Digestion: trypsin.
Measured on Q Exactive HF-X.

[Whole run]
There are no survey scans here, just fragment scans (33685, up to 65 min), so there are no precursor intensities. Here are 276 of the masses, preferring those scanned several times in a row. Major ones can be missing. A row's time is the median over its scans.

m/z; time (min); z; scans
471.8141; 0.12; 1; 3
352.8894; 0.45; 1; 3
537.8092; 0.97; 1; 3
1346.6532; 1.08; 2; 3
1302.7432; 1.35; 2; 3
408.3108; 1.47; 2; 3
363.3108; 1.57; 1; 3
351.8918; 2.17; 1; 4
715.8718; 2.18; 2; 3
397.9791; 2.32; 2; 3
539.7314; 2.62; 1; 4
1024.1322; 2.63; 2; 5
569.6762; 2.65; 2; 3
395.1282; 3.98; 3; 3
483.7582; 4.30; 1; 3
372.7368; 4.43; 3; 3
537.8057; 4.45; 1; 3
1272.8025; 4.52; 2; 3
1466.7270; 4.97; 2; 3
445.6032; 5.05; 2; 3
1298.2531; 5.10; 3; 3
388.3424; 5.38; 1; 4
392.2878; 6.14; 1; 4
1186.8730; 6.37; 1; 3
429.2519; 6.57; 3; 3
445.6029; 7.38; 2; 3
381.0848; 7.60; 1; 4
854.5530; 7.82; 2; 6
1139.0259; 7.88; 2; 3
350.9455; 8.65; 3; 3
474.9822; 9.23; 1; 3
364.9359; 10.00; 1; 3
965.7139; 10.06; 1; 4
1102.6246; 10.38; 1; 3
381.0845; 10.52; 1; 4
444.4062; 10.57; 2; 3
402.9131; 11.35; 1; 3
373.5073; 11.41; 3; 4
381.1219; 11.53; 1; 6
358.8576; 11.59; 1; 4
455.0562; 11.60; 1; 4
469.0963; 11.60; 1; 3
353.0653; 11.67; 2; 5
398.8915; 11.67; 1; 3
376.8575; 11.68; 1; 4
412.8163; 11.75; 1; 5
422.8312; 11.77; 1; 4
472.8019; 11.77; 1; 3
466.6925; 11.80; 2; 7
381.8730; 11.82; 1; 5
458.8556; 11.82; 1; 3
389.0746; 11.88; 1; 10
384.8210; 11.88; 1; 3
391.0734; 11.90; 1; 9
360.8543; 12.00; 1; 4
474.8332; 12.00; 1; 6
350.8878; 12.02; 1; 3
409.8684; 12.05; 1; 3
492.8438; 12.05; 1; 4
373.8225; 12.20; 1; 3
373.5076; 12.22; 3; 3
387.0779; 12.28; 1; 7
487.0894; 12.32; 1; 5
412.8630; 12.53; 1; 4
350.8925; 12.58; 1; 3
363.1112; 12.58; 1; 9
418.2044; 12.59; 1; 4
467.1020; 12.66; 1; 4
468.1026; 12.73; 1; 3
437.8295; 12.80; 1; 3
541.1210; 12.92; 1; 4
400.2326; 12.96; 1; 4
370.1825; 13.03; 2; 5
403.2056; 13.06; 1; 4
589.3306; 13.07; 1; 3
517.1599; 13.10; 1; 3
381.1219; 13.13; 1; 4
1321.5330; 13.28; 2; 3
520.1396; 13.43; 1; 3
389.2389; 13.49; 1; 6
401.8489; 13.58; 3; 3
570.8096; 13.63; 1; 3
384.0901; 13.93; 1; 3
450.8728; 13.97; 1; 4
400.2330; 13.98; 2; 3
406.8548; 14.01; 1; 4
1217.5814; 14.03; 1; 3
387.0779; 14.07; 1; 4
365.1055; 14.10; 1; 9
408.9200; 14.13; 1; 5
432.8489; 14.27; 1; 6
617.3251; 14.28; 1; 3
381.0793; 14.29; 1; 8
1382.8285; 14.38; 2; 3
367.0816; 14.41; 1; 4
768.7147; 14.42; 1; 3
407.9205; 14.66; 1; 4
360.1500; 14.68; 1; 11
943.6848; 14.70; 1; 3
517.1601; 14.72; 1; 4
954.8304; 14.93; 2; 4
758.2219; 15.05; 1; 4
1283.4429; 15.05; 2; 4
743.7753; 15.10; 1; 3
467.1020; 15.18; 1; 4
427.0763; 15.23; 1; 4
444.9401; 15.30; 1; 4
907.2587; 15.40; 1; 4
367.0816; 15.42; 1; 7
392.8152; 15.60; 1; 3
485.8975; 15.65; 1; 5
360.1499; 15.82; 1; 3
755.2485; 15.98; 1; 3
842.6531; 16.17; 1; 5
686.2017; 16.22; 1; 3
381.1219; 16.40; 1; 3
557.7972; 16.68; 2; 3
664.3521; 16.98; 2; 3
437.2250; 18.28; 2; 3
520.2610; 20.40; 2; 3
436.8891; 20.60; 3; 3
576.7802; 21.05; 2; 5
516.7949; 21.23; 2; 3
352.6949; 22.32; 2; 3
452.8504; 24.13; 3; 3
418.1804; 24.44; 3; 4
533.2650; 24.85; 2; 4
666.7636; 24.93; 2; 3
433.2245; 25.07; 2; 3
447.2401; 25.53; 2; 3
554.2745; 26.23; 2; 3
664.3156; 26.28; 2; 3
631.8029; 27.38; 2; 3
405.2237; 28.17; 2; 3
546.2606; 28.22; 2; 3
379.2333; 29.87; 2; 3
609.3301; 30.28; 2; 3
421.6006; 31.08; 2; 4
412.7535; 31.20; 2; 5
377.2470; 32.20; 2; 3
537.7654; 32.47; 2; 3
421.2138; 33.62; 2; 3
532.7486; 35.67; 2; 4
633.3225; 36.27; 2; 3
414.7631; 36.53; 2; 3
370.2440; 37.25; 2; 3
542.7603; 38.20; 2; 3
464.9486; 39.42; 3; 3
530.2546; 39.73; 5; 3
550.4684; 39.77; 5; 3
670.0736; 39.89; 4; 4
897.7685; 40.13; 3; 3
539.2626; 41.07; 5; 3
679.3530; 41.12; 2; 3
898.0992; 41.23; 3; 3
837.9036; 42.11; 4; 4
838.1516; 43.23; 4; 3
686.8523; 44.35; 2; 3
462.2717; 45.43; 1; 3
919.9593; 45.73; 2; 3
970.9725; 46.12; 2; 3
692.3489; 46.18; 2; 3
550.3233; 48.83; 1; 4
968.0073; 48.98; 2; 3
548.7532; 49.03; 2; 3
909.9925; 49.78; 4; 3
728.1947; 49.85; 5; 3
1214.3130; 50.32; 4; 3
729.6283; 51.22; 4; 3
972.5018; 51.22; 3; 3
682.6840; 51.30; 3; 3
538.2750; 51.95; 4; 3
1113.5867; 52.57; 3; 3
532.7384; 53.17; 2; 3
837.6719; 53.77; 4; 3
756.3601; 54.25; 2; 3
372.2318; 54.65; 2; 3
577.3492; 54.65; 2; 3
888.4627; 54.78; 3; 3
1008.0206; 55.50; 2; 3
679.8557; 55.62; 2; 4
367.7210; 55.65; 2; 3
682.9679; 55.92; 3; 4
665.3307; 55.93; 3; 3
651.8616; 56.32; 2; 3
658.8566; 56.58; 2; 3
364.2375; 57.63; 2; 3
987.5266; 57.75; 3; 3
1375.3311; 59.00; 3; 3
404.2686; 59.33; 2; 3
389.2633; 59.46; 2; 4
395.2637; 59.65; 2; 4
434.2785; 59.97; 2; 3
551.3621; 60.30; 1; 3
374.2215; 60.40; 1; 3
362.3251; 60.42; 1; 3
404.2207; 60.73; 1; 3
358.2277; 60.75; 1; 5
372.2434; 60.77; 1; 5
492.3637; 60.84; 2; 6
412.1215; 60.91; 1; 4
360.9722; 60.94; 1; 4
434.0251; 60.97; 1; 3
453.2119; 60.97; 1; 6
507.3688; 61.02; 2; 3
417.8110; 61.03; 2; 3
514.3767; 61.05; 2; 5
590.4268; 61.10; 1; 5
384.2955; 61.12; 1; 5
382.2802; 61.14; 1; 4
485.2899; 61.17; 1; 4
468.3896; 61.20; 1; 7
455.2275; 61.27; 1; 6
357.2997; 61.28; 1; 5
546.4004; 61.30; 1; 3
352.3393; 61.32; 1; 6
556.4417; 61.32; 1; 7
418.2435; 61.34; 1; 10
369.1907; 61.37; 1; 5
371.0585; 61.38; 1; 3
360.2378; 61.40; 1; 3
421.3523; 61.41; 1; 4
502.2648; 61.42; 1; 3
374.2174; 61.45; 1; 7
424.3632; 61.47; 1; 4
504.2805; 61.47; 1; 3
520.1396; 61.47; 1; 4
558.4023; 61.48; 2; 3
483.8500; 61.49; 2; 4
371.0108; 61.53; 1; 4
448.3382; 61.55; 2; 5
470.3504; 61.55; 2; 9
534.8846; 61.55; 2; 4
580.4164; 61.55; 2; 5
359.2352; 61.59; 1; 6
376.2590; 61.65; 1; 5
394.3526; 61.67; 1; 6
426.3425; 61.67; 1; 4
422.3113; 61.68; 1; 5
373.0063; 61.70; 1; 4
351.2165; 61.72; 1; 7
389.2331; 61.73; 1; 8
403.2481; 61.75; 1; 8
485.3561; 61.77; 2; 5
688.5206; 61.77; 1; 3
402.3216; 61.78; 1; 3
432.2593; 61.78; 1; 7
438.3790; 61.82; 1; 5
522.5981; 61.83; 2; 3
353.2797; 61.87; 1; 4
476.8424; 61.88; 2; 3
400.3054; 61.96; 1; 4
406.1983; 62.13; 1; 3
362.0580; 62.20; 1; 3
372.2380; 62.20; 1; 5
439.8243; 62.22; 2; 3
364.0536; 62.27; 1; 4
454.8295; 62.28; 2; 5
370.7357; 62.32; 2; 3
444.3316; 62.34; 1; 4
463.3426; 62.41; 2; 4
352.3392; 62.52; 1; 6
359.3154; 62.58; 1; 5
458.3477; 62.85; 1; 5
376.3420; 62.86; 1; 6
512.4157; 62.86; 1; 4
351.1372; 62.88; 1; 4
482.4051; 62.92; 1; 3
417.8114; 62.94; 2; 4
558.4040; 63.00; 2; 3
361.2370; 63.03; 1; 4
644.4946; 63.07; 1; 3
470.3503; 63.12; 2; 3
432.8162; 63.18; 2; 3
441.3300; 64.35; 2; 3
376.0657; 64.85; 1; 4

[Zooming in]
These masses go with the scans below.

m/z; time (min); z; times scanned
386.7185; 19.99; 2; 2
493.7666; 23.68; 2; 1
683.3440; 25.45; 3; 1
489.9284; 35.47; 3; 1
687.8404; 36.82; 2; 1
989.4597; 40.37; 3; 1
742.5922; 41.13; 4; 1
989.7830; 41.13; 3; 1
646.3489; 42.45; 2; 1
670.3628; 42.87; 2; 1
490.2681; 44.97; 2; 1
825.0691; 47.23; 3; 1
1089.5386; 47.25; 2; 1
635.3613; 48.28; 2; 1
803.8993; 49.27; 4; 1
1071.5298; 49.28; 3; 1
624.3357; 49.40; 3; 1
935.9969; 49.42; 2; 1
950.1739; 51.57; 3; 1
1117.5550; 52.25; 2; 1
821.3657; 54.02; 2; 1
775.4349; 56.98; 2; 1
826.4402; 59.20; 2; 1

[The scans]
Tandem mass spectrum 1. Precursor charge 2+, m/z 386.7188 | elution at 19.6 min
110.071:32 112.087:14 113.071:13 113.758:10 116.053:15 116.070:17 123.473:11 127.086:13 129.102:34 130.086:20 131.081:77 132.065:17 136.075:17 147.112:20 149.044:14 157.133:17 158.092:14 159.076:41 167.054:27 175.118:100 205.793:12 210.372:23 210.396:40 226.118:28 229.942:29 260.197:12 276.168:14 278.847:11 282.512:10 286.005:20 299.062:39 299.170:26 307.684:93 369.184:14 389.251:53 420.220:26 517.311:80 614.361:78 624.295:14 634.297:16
Best hit: SAPQITR
Match confidence: 85%
Other possibilities: another sequence or form [15%]
Peak labels:
112.087  Imm-R-NH3
131.081  a2
158.092  y1-NH3
159.076  b2
175.118  y1
226.118  int(PQ)
276.168  y2
299.170  y5-NH3++
307.684  y5++
389.251  y3
517.311  y4
614.361  y5

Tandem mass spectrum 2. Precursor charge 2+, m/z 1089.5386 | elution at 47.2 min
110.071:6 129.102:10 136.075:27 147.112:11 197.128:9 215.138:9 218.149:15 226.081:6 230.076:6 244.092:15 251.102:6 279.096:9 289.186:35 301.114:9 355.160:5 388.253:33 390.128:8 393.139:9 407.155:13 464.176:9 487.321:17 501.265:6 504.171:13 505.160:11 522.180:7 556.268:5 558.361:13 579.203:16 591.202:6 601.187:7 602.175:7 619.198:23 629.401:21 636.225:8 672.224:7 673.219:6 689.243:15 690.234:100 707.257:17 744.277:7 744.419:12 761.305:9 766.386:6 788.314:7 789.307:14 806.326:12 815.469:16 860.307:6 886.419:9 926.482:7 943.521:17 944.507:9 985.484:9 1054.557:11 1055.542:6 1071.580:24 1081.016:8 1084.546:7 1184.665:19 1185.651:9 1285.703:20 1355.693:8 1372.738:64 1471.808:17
Best hit: QDYDNAVSTLQQADAAVVAAK
Match confidence: 99%
Peak labels:
129.102  y1-H2O
136.075  Imm-Y
147.112  y1
197.128  int(TL-H2O)
215.138  int(TL)
218.149  y2
226.081  b2-H2O
230.076  int(DN)
244.092  b2
251.102  int(DY-CO)
279.096  int(DY)
289.186  y3
301.114  int(DNA)
388.253  y4
390.128  b3-NH3
393.139  int(YDN)
407.155  b3
464.176  int(YDNA)
487.321  y5
504.171  b4-H2O
505.160  b4-NH3
522.180  b4
558.361  y6
619.198  b5-NH3
629.401  y7
636.225  b5
689.243  b6-H2O
690.234  b6-NH3
707.257  b6
744.419  y8
788.314  b7-H2O
789.307  b7-NH3
806.326  b7
815.469  y9
926.482  y10-NH3
943.521  y10
1054.557  y11-NH3
1071.580  y11
1081.016  prec-NH3++
1184.665  y12
1285.703  y13
1355.693  y14-NH3
1372.738  y14
1471.808  y15

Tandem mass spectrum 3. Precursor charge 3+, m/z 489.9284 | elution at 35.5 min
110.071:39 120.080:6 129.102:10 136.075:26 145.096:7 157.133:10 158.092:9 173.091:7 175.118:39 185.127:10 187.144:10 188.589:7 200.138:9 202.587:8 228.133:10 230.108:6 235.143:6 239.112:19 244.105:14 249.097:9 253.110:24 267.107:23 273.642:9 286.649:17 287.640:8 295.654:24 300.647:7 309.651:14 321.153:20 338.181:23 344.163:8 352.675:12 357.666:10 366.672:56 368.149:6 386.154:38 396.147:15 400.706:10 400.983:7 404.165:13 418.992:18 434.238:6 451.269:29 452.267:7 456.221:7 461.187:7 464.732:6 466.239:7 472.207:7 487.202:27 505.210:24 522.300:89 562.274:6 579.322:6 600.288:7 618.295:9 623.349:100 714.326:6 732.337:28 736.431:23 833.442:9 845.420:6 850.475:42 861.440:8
Best hit: HEHTLNLTALYR
Match confidence: 99%
Peak labels:
110.071  Imm-H
136.075  Imm-Y
145.096  int(TA-CO)
157.133  int(AL-CO)
158.092  y1-NH3
173.091  int(TA)
175.118  y1
185.127  int(AL)
200.138  int(LN-CO)
202.587  b3++
228.133  int(LN)
239.112  a2
244.105  b4-H2O++
249.097  b2-H2O
253.110  b4++
267.107  b2
300.647  b5-H2O++
309.651  b5++
321.153  y2-NH3
338.181  y2
357.666  b6-H2O++
366.672  b6++
386.154  b3-H2O
404.165  b3
434.238  y3-NH3
464.732  b8-H2O++
466.239  int(HTLN)
487.202  b4-H2O
505.210  b4
522.300  y4
600.288  b5-H2O
618.295  b5
623.349  y5
714.326  b6-H2O
732.337  b6
736.431  y6
833.442  y7-NH3
845.420  b7
850.475  y7

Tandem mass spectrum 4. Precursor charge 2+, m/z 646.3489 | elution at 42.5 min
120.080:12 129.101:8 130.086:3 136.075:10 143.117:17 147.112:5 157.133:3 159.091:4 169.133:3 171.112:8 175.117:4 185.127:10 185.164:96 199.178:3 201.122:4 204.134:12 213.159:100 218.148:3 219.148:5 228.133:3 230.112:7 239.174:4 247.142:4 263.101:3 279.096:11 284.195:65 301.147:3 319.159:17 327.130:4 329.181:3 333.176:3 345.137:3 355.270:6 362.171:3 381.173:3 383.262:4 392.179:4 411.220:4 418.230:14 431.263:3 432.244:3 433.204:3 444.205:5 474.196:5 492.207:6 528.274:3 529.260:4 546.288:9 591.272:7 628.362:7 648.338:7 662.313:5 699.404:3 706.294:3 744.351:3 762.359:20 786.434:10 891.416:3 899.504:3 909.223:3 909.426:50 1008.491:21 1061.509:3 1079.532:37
Best hit: VLAVFDTQVDGK
Match confidence: 99%
Peak labels:
120.080  Imm-F
129.101  y1-H2O
130.086  y1-NH3
143.117  int(AV-CO)
147.112  y1
157.133  int(LA-CO)
171.112  int(AV)
185.127  int(LA)
185.164  a2
204.134  y2
213.159  b2
219.148  int(VF-CO)
228.133  int(QV)
230.112  int(TQ)
247.142  int(VF)
263.101  int(FD)
284.195  b3
301.147  y3-H2O
319.159  y3
327.130  int(DTQ-H2O)
329.181  int(TQV)
345.137  int(DTQ)
355.270  a4
362.171  int(VFD)
383.262  b4
418.230  y4
431.263  int(LAVF)
433.204  int(AVFD)
444.205  int(DTQV)
492.207  int(FDTQ)
528.274  y5-H2O
529.260  y5-NH3
546.288  y5
744.351  y7-H2O
762.359  y7
891.416  y8-H2O
909.426  y8
1008.491  y9
1061.509  y10-H2O
1079.532  y10

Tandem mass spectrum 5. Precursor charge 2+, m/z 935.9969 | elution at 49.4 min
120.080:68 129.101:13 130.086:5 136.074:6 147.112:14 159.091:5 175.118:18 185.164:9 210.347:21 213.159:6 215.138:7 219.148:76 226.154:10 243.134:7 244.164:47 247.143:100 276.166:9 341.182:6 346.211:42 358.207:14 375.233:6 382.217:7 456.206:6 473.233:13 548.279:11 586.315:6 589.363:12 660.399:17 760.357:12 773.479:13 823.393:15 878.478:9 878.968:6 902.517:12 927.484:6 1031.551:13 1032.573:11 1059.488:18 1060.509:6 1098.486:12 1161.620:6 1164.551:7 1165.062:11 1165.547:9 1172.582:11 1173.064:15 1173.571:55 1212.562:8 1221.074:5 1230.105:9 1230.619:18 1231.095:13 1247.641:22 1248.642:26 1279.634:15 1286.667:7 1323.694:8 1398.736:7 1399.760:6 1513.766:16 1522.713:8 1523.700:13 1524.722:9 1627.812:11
Best hit: DYLRPDIGEILIDNPK
Match confidence: 99%
Peak labels:
129.101  y1-H2O
130.086  y1-NH3
136.074  Imm-Y
147.112  y1
226.154  y2-H2O
244.164  y2
341.182  y3-NH3
358.207  y3
456.206  y4-NH3
473.233  y4
548.279  b4
586.315  y5
760.357  b6
878.478  y15++
927.484  prec-NH3++
1059.488  b9
1172.582  b10
1323.694  y12
1398.736  b12
1513.766  b13
1627.812  b14

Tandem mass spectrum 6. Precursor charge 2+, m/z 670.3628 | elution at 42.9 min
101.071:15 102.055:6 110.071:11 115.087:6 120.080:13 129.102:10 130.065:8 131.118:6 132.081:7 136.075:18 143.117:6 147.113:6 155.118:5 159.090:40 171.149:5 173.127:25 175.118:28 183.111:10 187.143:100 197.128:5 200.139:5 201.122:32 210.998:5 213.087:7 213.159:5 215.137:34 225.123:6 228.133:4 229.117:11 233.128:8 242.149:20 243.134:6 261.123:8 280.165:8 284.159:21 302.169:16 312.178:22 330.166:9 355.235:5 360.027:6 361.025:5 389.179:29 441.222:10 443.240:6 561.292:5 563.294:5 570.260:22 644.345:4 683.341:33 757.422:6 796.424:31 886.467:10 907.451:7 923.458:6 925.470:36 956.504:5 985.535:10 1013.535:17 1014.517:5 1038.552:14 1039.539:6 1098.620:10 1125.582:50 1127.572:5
Best hit: TLSLELLEEHR
Match confidence: 99%
Peak labels:
102.055  Imm-E
110.071  Imm-H
173.127  int(LS-CO)
175.118  y1
183.111  int(LS-H2O)
187.143  a2
197.128  b2-H2O
201.122  int(LS)
215.137  b2
225.123  int(LE-H2O)
243.134  int(LE)
284.159  b3-H2O
302.169  b3
312.178  y2
330.166  int(SLE)
441.222  y3
563.294  y9++
570.260  y4
683.341  y5
796.424  y6
907.451  y7-H2O
925.470  y7
1038.552  y8
1125.582  y9

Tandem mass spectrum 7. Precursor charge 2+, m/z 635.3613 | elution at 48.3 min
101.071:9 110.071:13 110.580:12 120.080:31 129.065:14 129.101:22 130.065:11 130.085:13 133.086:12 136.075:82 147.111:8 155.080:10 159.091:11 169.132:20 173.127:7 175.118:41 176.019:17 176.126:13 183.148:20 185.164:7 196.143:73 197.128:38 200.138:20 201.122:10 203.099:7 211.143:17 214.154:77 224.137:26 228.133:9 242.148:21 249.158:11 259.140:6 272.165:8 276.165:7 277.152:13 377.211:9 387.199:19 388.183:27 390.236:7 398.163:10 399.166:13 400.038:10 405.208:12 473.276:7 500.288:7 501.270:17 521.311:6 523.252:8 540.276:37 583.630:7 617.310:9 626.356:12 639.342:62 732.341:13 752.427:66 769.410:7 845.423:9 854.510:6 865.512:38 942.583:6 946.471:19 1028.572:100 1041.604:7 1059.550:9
Best hit: QIYLLVYTTR
Match confidence: 99%
Peak labels:
101.071  a1
136.075  Imm-Y
175.118  y1
203.099  int(TT)
214.154  a2
224.137  b2-H2O
242.148  b2
249.158  int(IY-CO)
259.140  y2-NH3
276.165  y2
277.152  int(IY)
377.211  y3
387.199  b3-H2O
388.183  b3-NH3
390.236  int(IYL)
405.208  b3
500.288  b4-H2O
501.270  b4-NH3
523.252  y4-NH3
540.276  y4
626.356  prec-H2O++
639.342  y5
752.427  y6
865.512  y7
1028.572  y8

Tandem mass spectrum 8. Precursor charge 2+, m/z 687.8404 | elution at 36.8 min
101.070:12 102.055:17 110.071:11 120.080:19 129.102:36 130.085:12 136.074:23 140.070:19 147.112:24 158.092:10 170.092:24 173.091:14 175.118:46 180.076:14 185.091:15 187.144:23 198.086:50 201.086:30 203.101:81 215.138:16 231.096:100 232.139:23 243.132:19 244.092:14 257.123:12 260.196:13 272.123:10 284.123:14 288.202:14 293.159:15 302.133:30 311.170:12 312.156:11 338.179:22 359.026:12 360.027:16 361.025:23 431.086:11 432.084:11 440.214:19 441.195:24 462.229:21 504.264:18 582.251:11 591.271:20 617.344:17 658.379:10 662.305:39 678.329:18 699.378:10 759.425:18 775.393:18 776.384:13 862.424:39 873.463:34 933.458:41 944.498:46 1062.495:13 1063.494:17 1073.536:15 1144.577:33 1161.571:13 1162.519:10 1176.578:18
Best hit: TEAEANAALDELK
Match confidence: 99%
Peak labels:
102.055  Imm-E
129.102  y1-H2O
130.085  y1-NH3
147.112  y1
203.101  a2
231.096  b2
257.123  int(ANA)
260.196  y2
272.123  int(AEA)
284.123  b3-H2O
302.133  b3
504.264  y4
617.344  y5
759.425  y7
873.463  y8
944.498  y9
1073.536  y10
1144.577  y11

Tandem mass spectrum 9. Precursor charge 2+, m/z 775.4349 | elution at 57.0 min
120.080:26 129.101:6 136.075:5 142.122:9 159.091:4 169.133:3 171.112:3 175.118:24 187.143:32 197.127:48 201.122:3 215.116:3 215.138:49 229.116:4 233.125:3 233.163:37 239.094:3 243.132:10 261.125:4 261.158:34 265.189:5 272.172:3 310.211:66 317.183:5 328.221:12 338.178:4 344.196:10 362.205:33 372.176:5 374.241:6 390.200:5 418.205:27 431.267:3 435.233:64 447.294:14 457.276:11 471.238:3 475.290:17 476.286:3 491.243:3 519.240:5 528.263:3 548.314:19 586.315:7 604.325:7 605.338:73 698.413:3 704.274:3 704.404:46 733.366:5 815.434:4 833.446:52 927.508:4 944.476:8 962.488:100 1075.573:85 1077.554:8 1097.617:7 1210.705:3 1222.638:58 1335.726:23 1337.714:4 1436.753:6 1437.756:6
Best hit: ITLFLEEVGLPYR
Match confidence: 99%
Peak labels:
120.080  Imm-F
136.075  Imm-Y
171.112  int(GL)
175.118  y1
187.143  a2
197.127  b2-H2O
201.122  int(EV-CO)
215.138  b2
229.116  int(EV)
233.163  int(LF-CO)
243.132  int(LE)
261.158  int(LF)
310.211  b3-H2O
328.221  b3
338.178  y2
344.196  y6-NH3++
362.205  int(TLF)
372.176  int(LEE)
374.241  int(LFL)
390.200  int(FLE)
418.205  y3-NH3
435.233  y3
447.294  a4
457.276  b4-H2O
475.290  b4
519.240  int(FLEE)
548.314  y4
605.338  y5
704.404  y6
815.434  y7-H2O
833.446  y7
927.508  b8-H2O
944.476  y8-H2O
962.488  y8
1075.573  y9
1097.617  b10-H2O
1222.638  y10
1335.726  y11

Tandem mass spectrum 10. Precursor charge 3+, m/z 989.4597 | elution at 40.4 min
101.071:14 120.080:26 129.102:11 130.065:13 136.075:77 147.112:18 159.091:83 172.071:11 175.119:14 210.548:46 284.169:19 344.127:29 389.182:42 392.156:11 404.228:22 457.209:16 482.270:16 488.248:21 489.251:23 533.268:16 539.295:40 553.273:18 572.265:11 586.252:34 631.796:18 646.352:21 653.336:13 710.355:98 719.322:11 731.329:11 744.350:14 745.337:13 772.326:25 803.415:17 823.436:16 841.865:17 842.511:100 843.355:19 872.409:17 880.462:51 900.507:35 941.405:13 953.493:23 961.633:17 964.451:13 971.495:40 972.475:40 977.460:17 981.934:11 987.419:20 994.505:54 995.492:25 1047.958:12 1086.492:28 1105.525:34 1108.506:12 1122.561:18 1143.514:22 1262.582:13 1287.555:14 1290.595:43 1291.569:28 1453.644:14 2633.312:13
Best hit: LGWSQYHDVGFYGNGYQNGIGNGPTHK
Match confidence: 99%
Peak labels:
101.071  Imm-Q
120.080  Imm-F
129.102  y1-H2O
136.075  Imm-Y
147.112  y1
159.091  Imm-W
172.071  int(GN)
284.169  y2
392.156  int(YGNG)
482.270  y4
539.295  y5
553.273  y11-NH3++
572.265  b10++
653.336  y6
710.355  y7
823.436  y8
872.409  b7
880.462  y9
987.419  b8
994.505  y10
1086.492  b9
1105.525  y11-NH3
1122.561  y11
1143.514  b10
1290.595  b11
1291.569  b24++
1453.644  b12

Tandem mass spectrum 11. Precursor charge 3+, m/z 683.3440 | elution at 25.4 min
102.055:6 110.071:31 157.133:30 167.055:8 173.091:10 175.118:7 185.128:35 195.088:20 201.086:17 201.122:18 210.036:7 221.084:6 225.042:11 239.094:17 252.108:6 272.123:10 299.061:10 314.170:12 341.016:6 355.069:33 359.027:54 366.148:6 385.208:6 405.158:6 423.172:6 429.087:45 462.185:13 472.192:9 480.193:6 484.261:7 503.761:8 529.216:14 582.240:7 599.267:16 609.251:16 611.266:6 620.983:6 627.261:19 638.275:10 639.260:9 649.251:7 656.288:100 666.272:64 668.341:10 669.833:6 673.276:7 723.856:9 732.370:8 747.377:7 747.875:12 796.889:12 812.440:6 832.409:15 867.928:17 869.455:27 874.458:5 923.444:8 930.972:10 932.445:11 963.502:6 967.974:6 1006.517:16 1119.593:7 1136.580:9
Best hit: LAEAAEQTDLHGGTGIAHTR
Match confidence: 99%
Peak labels:
102.055  Imm-E
110.071  Imm-H
157.133  a2
175.118  y1
185.128  b2
252.108  int(HGG)
272.123  int(AEA)
314.170  b3
385.208  b4
484.261  y4
503.761  y10++
668.341  y13++
723.856  y14-NH3++
732.370  y14++
796.889  y15++
812.440  y8
832.409  y16++
867.928  y17++
869.455  y9
923.444  y18-H2O++
932.445  y18++
967.974  y19++
1006.517  y10
1119.593  y11

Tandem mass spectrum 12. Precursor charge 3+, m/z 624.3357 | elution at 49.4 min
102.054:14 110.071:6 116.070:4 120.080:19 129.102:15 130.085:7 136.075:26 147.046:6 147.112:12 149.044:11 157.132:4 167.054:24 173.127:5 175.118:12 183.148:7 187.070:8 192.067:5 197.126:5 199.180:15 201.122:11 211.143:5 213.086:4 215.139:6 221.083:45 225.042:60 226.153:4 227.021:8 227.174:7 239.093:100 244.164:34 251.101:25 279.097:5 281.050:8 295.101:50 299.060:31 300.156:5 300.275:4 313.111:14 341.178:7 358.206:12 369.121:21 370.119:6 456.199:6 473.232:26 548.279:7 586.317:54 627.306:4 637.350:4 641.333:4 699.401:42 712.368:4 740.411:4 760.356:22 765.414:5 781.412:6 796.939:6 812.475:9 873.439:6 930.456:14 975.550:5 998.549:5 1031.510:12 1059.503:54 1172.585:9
Same neutral mass as scan 5, at another charge and at about the same time. Recurring here: scan 5's b6, b9, b10, y1, y2, y3, y4 and y5.
Best hit: DYLRPDIGEILIDNPK
Match confidence: 99%
Peak labels:
102.054  Imm-E
129.102  y1-H2O
130.085  y1-NH3
136.075  Imm-Y
147.112  y1
226.153  y2-H2O
244.164  y2
251.101  a2
279.097  b2
300.156  int(IGE)
341.178  y3-NH3
358.206  y3
456.199  y4-NH3
473.232  y4
548.279  b4
586.317  y5
699.401  y6
740.411  y13++
760.356  b6
796.939  y14++
812.475  y7
873.439  b7
930.456  b8
998.549  y9
1031.510  a9
1059.503  b9
1172.585  b10

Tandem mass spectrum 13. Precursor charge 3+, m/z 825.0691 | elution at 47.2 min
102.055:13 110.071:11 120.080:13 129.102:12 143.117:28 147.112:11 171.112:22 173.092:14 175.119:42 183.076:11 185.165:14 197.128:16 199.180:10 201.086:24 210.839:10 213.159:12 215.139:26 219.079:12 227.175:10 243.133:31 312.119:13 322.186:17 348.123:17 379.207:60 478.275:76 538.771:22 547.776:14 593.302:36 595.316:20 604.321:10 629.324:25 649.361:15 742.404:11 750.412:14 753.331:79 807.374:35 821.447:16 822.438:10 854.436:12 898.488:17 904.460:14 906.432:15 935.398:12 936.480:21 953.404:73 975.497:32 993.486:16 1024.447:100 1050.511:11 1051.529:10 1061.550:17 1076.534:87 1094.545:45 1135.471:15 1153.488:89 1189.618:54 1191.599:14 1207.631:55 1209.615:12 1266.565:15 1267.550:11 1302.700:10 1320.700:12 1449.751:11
Best hit: AVVELHTADGTLIEAEAC(+57.02)DVGFR
Match confidence: 99%
Peak labels:
102.055  Imm-E
110.071  Imm-H
120.080  Imm-F
143.117  a2
171.112  b2
173.092  int(TA)
175.119  y1
183.076  int(EA-H2O)
197.128  int(TL-H2O)
199.180  int(LI-CO)
201.086  int(EA)
215.139  int(TL)
227.175  int(LI)
243.133  int(EL)
322.186  y2
379.207  y3
478.275  y4
538.771  b11-H2O++
547.776  b11++
593.302  y5
595.316  b12-H2O++
604.321  b12++
649.361  b6
750.412  b7
753.331  y6
821.447  b8
935.398  y8-H2O
936.480  b9
953.404  y8
993.486  b10
1024.447  y9
1094.545  b11
1135.471  y10-H2O
1153.488  y10
1189.618  b12-H2O
1207.631  b12
1266.565  y11
1302.700  b13-H2O
1320.700  b13
1449.751  b14

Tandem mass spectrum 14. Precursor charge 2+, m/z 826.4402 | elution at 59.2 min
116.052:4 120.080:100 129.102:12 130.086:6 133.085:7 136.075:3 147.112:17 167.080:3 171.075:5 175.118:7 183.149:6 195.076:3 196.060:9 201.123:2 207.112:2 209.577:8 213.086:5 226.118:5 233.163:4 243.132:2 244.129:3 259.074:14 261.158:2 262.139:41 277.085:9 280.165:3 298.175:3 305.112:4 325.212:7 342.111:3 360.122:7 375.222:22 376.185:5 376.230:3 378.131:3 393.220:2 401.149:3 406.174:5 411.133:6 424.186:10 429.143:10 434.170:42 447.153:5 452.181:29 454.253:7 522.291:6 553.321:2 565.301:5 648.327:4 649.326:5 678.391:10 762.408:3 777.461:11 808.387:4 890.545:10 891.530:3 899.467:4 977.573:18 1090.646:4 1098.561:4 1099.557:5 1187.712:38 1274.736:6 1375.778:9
Best hit: EM(+15.99)TSPLSLVITAFAR
Match confidence: 99%
Peak labels:
120.080  Imm-F
175.118  y1
201.123  int(LS)
213.086  b2-CH4SO
259.074  b2-H2O
277.085  b2
280.165  int(SPL-H2O)
298.175  int(SPL)
360.122  b3-H2O
378.131  b3
393.220  y3
447.153  b4-H2O
565.301  y5
678.391  y6
777.461  y7
890.545  y8
977.573  y9
1090.646  y10
1187.712  y11
1274.736  y12
1375.778  y13

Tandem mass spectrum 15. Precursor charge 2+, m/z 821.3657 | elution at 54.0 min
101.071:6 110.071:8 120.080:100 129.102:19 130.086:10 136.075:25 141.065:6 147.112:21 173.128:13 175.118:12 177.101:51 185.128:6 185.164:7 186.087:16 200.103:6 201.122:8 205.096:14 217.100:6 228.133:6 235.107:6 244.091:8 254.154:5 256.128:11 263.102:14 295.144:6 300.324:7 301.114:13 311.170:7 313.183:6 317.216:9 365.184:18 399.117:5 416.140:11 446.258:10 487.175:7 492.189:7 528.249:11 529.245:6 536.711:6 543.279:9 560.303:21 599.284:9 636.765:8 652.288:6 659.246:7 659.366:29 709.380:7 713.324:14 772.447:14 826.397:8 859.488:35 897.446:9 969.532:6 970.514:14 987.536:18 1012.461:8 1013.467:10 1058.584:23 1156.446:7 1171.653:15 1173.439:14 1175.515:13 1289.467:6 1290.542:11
Best hit: GFFDYDALNAYSMK
Match confidence: 99%
Peak labels:
120.080  Imm-F
129.102  y1-H2O
130.086  y1-NH3
136.075  Imm-Y
147.112  y1
177.101  a2
205.096  b2
365.184  y3
528.249  y4
599.284  y5
713.324  y6
826.397  y7
897.446  y8
1012.461  y9
1013.467  y9 13C
1290.542  y11

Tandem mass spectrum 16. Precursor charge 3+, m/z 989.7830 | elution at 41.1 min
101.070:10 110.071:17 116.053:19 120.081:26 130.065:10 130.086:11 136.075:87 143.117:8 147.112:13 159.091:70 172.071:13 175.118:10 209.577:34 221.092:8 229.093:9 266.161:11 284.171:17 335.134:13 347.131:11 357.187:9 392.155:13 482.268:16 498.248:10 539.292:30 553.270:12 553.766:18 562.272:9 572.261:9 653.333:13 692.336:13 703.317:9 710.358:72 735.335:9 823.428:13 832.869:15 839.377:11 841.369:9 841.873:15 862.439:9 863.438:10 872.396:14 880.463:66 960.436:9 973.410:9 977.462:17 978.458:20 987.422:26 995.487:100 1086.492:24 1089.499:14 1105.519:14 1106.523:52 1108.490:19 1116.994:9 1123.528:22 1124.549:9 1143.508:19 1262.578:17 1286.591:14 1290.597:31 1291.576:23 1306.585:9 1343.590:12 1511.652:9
Relative to scan 10, the neutral mass is about 0.97 Da heavier. Recurring here: that scan's y1, y2, y4, y5, y6, y7, y8 and y9. Shifted by that mass: that scan's y10 to 995.487, y11 to 1123.528.
Best hit: LGWSQYHDVGFYGNGYQN(+0.98)GIGNGPTHK
Match confidence: 98%
Peak labels:
101.070  Imm-Q
110.071  Imm-H
120.081  Imm-F
130.086  y1-NH3
136.075  Imm-Y
143.117  a2
147.112  y1
159.091  Imm-W
172.071  int(GN)
221.092  int(YG)
229.093  int(GNG)
266.161  y2-H2O
284.171  y2
335.134  int(YGN)
357.187  b3
392.155  int(YGNG)
482.268  y4
498.248  y10++
539.292  y5
553.270  y11-H2O++
553.766  y11-NH3++
562.272  y11++
572.261  b10++
653.333  y6
692.336  y7-H2O
710.358  y7
735.335  b6
823.428  y8
832.869  b15-NH3++
839.377  y16++
841.369  b15++
841.873  b15++ 13C
862.439  y9-H2O
863.438  y9-NH3
872.396  b7
880.463  y9
977.462  y10-H2O
978.458  y10-NH3
987.422  b8
995.487  y10
1086.492  b9
1105.519  y11-H2O
1106.523  y11-NH3
1108.490  y21-NH3++
1116.994  y21++
1123.528  y11
1143.508  b10
1262.578  y23++
1286.591  y12
1290.597  b11

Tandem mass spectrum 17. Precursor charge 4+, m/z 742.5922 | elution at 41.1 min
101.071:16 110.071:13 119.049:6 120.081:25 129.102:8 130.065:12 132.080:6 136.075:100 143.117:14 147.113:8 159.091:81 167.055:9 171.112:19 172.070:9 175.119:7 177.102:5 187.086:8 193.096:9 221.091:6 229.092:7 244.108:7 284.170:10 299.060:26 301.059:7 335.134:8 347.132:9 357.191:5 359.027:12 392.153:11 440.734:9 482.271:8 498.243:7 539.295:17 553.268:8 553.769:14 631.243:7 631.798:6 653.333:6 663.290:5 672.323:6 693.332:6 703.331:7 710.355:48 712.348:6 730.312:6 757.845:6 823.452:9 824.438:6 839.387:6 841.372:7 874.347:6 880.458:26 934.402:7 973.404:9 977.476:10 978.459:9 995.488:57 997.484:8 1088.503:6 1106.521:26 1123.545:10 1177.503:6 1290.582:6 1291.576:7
Same neutral mass as scan 16, at another charge and at about the same time. Recurring here: that scan's y5, y6, y7, y9, y10, y10++, y11 and y16++.
Best hit: LGWSQYHDVGFYGNGYQN(+0.98)GIGNGPTHK
Match confidence: 99%
Peak labels:
101.071  Imm-Q
110.071  Imm-H
120.081  Imm-F
129.102  y1-H2O
136.075  Imm-Y
143.117  a2
147.113  y1
159.091  Imm-W
171.112  b2
172.070  int(GN)
193.096  int(YG-CO)
221.091  int(YG)
229.092  int(GNG)
244.108  int(GW)
284.170  y2
335.134  int(YGN)
357.191  b3
392.153  int(YGNG)
440.734  y9++
482.271  y4
498.243  y10++
539.295  y5
553.268  y11-H2O++
553.769  y11-NH3++
653.333  y6
672.323  y13++
693.332  y7-NH3
710.355  y7
757.845  y15++
839.387  y16++
841.372  b15++
880.458  y9
977.476  y10-H2O
978.459  y10-NH3
995.488  y10
1106.521  y11-NH3
1123.545  y11
1290.582  b11
1291.576  b11 13C

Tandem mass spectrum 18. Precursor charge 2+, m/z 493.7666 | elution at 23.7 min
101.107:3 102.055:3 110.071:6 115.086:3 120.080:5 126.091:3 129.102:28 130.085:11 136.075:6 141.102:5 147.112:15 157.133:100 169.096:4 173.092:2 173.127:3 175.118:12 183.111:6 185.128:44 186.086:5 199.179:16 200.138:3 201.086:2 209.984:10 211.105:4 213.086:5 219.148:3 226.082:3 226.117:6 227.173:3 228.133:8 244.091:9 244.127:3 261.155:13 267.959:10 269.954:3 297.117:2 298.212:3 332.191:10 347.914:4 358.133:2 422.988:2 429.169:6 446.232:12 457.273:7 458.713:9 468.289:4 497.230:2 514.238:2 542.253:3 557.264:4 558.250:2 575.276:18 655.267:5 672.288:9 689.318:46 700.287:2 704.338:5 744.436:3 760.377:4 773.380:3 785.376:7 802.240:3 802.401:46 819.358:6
Best hit: ALLNENANK
Match confidence: 99%
Peak labels:
101.107  Imm-K
102.055  Imm-E
129.102  y1-H2O
130.085  y1-NH3
147.112  y1
157.133  a2
185.128  b2
186.086  int(NA)
199.179  int(LL-CO)
200.138  int(LN-CO)
226.082  int(NE-H2O)
227.173  int(LL)
228.133  int(LN)
244.091  int(NE)
244.127  y2-NH3
261.155  y2
298.212  b3
332.191  y3
358.133  int(NEN)
429.169  int(NENA)
446.232  y4
557.264  y5-H2O
558.250  y5-NH3
575.276  y5
672.288  y6-NH3
689.318  y6
785.376  y7-NH3
802.401  y7

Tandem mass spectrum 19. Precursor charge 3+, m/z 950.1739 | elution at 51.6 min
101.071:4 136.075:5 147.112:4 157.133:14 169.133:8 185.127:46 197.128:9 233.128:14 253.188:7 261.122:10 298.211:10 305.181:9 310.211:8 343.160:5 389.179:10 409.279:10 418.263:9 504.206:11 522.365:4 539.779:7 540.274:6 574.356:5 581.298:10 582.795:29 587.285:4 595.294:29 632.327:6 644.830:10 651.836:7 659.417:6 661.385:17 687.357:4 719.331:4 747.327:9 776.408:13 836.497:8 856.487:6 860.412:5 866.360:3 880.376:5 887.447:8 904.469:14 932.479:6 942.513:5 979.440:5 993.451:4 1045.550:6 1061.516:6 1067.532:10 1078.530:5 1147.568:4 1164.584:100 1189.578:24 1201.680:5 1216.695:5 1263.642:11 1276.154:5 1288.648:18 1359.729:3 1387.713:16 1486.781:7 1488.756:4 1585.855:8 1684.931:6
Best hit: IAIPVLVIHGDDDQVVPYQDSGVLSAK
Match confidence: 99%
Peak labels:
101.071  Imm-Q
136.075  Imm-Y
147.112  y1
157.133  a2
169.133  int(PV-CO)
185.127  b2
197.128  int(PV)
233.128  int(PY-CO)
261.122  int(PY)
298.211  b3
305.181  y3
310.211  int(IPV)
343.160  int(DQV)
389.179  int(PYQ)
409.279  int(PVLV)
418.263  y4
504.206  int(PYQD)
522.365  int(PVLVI)
574.356  y6
582.795  y11++
632.327  y12++
659.417  int(PVLVIH)
661.385  y7
776.408  y8
887.447  y9-NH3
904.469  y9
1067.532  y10
1147.568  y11-NH3
1164.584  y11
1263.642  y12
1276.154  y24++
1486.781  b14
1585.855  b15
1684.931  b16

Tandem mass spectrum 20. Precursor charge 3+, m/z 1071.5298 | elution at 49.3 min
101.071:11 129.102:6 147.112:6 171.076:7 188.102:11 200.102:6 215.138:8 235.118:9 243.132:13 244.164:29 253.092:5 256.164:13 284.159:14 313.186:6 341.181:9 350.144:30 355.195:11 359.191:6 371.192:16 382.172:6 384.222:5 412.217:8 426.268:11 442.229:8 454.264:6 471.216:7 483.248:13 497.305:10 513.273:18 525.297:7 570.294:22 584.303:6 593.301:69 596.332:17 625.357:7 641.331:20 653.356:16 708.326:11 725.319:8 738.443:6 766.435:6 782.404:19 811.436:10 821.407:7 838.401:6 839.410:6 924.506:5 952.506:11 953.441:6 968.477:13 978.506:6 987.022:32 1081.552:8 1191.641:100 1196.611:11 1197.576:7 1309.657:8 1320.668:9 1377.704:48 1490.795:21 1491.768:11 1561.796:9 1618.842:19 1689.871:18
Best hit: IEQAAAVENDKDLYQSQLDIFLDPHDPK
Match confidence: 99%
Peak labels:
101.071  Imm-Q
129.102  y1-H2O
147.112  y1
215.138  a2
243.132  b2
244.164  y2
313.186  int(AAAV)
341.181  y3-H2O
350.144  int(DPH)
359.191  y3
371.192  b3
442.229  b4
513.273  b5
584.303  b6
593.301  y5
708.326  y6
821.407  y7
968.477  y8
1081.552  y9
1196.611  y10
1309.657  y11

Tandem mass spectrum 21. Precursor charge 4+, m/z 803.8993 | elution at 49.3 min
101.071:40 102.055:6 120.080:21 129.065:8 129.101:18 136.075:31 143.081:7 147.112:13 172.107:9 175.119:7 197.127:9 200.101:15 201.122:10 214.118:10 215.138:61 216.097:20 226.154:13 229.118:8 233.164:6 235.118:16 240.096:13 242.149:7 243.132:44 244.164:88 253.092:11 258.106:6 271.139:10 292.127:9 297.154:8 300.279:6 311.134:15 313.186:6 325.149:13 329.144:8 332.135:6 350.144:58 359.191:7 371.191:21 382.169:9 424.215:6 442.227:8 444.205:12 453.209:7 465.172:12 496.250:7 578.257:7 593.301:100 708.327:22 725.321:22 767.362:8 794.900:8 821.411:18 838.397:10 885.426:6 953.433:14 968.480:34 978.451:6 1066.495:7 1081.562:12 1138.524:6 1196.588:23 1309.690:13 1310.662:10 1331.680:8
Same neutral mass as scan 20, in a different charge state and at about the same time. Recurring here: scan 20's y2, y3, y5, y6, y7, y8, y9 and y10.
Best hit: IEQAAAVENDKDLYQSQLDIFLDPHDPK
Match confidence: 99%
Peak labels:
101.071  Imm-Q
102.055  Imm-E
120.080  Imm-F
129.101  y1-H2O
136.075  Imm-Y
143.081  int(AA)
147.112  y1
172.107  int(QA-CO)
200.101  int(QA)
201.122  int(VE-CO)
214.118  int(AAA)
215.138  a2
216.097  int(QS)
226.154  y2-H2O
229.118  int(VE)
235.118  int(PH)
240.096  int(EQ-H2O)
242.149  int(QL)
243.132  b2
244.164  y2
253.092  int(HD)
258.106  int(EQ)
271.139  int(QAA)
292.127  int(YQ)
297.154  y5++
311.134  int(EQA-H2O)
313.186  int(AAAV)
329.144  int(EQA)
350.144  int(DPH)
359.191  y3
371.191  b3
424.215  b4-H2O
442.227  b4
444.205  int(SQLD)
465.172  int(DPHD)
496.250  y4
593.301  y5
708.327  y6
821.411  y7
968.480  y8
1081.562  y9
1196.588  y10

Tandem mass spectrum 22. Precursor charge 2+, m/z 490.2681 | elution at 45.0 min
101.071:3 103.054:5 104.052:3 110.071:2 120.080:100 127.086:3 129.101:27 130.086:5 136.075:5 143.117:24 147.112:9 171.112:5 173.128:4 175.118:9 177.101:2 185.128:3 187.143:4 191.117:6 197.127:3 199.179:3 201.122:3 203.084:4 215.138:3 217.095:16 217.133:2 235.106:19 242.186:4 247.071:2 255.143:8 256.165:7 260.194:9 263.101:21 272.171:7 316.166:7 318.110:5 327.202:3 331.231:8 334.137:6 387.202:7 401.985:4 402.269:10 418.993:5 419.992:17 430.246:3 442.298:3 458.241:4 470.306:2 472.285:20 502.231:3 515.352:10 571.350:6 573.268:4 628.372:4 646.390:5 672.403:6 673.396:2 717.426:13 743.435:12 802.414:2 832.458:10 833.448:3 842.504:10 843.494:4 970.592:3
Best hit: FDAMLAALK
Match confidence: 99%
Peak labels:
104.052  Imm-M
120.080  Imm-F
129.101  y1-H2O
130.086  y1-NH3
147.112  y1
185.128  int(LA)
203.084  int(AM)
235.106  a2
242.186  y2-H2O
256.165  int(LAA)
260.194  y2
263.101  b2
316.166  int(AML)
318.110  int(DAM)
331.231  y3
334.137  b3
387.202  int(AMLA)
402.269  y4
515.352  y5
646.390  y6
717.426  y7
832.458  y8

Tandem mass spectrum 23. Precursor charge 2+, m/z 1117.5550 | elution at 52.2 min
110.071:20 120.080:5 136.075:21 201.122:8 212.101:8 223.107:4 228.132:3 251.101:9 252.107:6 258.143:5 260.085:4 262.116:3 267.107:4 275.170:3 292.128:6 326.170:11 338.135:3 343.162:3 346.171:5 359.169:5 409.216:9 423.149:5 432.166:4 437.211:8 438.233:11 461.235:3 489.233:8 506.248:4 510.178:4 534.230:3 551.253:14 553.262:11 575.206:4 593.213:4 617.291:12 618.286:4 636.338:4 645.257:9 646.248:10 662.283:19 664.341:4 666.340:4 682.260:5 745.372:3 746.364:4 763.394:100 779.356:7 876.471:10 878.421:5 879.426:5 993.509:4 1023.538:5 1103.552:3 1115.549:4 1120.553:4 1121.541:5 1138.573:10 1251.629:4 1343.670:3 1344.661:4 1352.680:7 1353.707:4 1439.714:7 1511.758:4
Best hit: ISYSGDTASTIDFIPLDYQK
Match confidence: 90%
Peak labels:
120.080  Imm-F
136.075  Imm-Y
201.122  b2
223.107  int(SY-CO)
251.101  int(SY)
258.143  y2-NH3
260.085  int(SGD)
275.170  y2
292.128  int(YQ)
326.170  int(PLD)
338.135  int(SYS)
346.171  b3-H2O
423.149  int(YSGD)
438.233  y3
489.233  int(PLDY)
553.262  y4
617.291  int(PLDYQ)
666.340  y5
746.364  y6-NH3
763.394  y6
876.471  y7
1023.538  y8
1120.553  y9-H2O
1121.541  y9-NH3
1138.573  y9

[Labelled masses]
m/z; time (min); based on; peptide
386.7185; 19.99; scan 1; SAPQITR
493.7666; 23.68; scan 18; ALLNENANK
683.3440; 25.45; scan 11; LAEAAEQTDLHGGTGIAHTR
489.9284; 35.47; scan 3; HEHTLNLTALYR
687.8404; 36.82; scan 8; TEAEANAALDELK
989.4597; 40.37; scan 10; LGWSQYHDVGFYGNGYQNGIGNGPTHK
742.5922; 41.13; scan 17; LGWSQYHDVGFYGNGYQN(+0.98)GIGNGPTHK
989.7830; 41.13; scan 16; LGWSQYHDVGFYGNGYQN(+0.98)GIGNGPTHK
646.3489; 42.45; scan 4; VLAVFDTQVDGK
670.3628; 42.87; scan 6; TLSLELLEEHR
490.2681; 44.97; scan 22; FDAMLAALK
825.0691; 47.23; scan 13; AVVELHTADGTLIEAEAC(+57.02)DVGFR
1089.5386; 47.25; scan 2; QDYDNAVSTLQQADAAVVAAK
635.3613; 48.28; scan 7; QIYLLVYTTR
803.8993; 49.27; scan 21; IEQAAAVENDKDLYQSQLDIFLDPHDPK
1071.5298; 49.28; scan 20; IEQAAAVENDKDLYQSQLDIFLDPHDPK
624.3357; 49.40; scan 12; DYLRPDIGEILIDNPK
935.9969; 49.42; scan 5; DYLRPDIGEILIDNPK
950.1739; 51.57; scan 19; IAIPVLVIHGDDDQVVPYQDSGVLSAK
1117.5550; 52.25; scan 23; ISYSGDTASTIDFIPLDYQK
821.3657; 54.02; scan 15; GFFDYDALNAYSMK
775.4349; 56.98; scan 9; ITLFLEEVGLPYR
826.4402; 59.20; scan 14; EM(+15.99)TSPLSLVITAFAR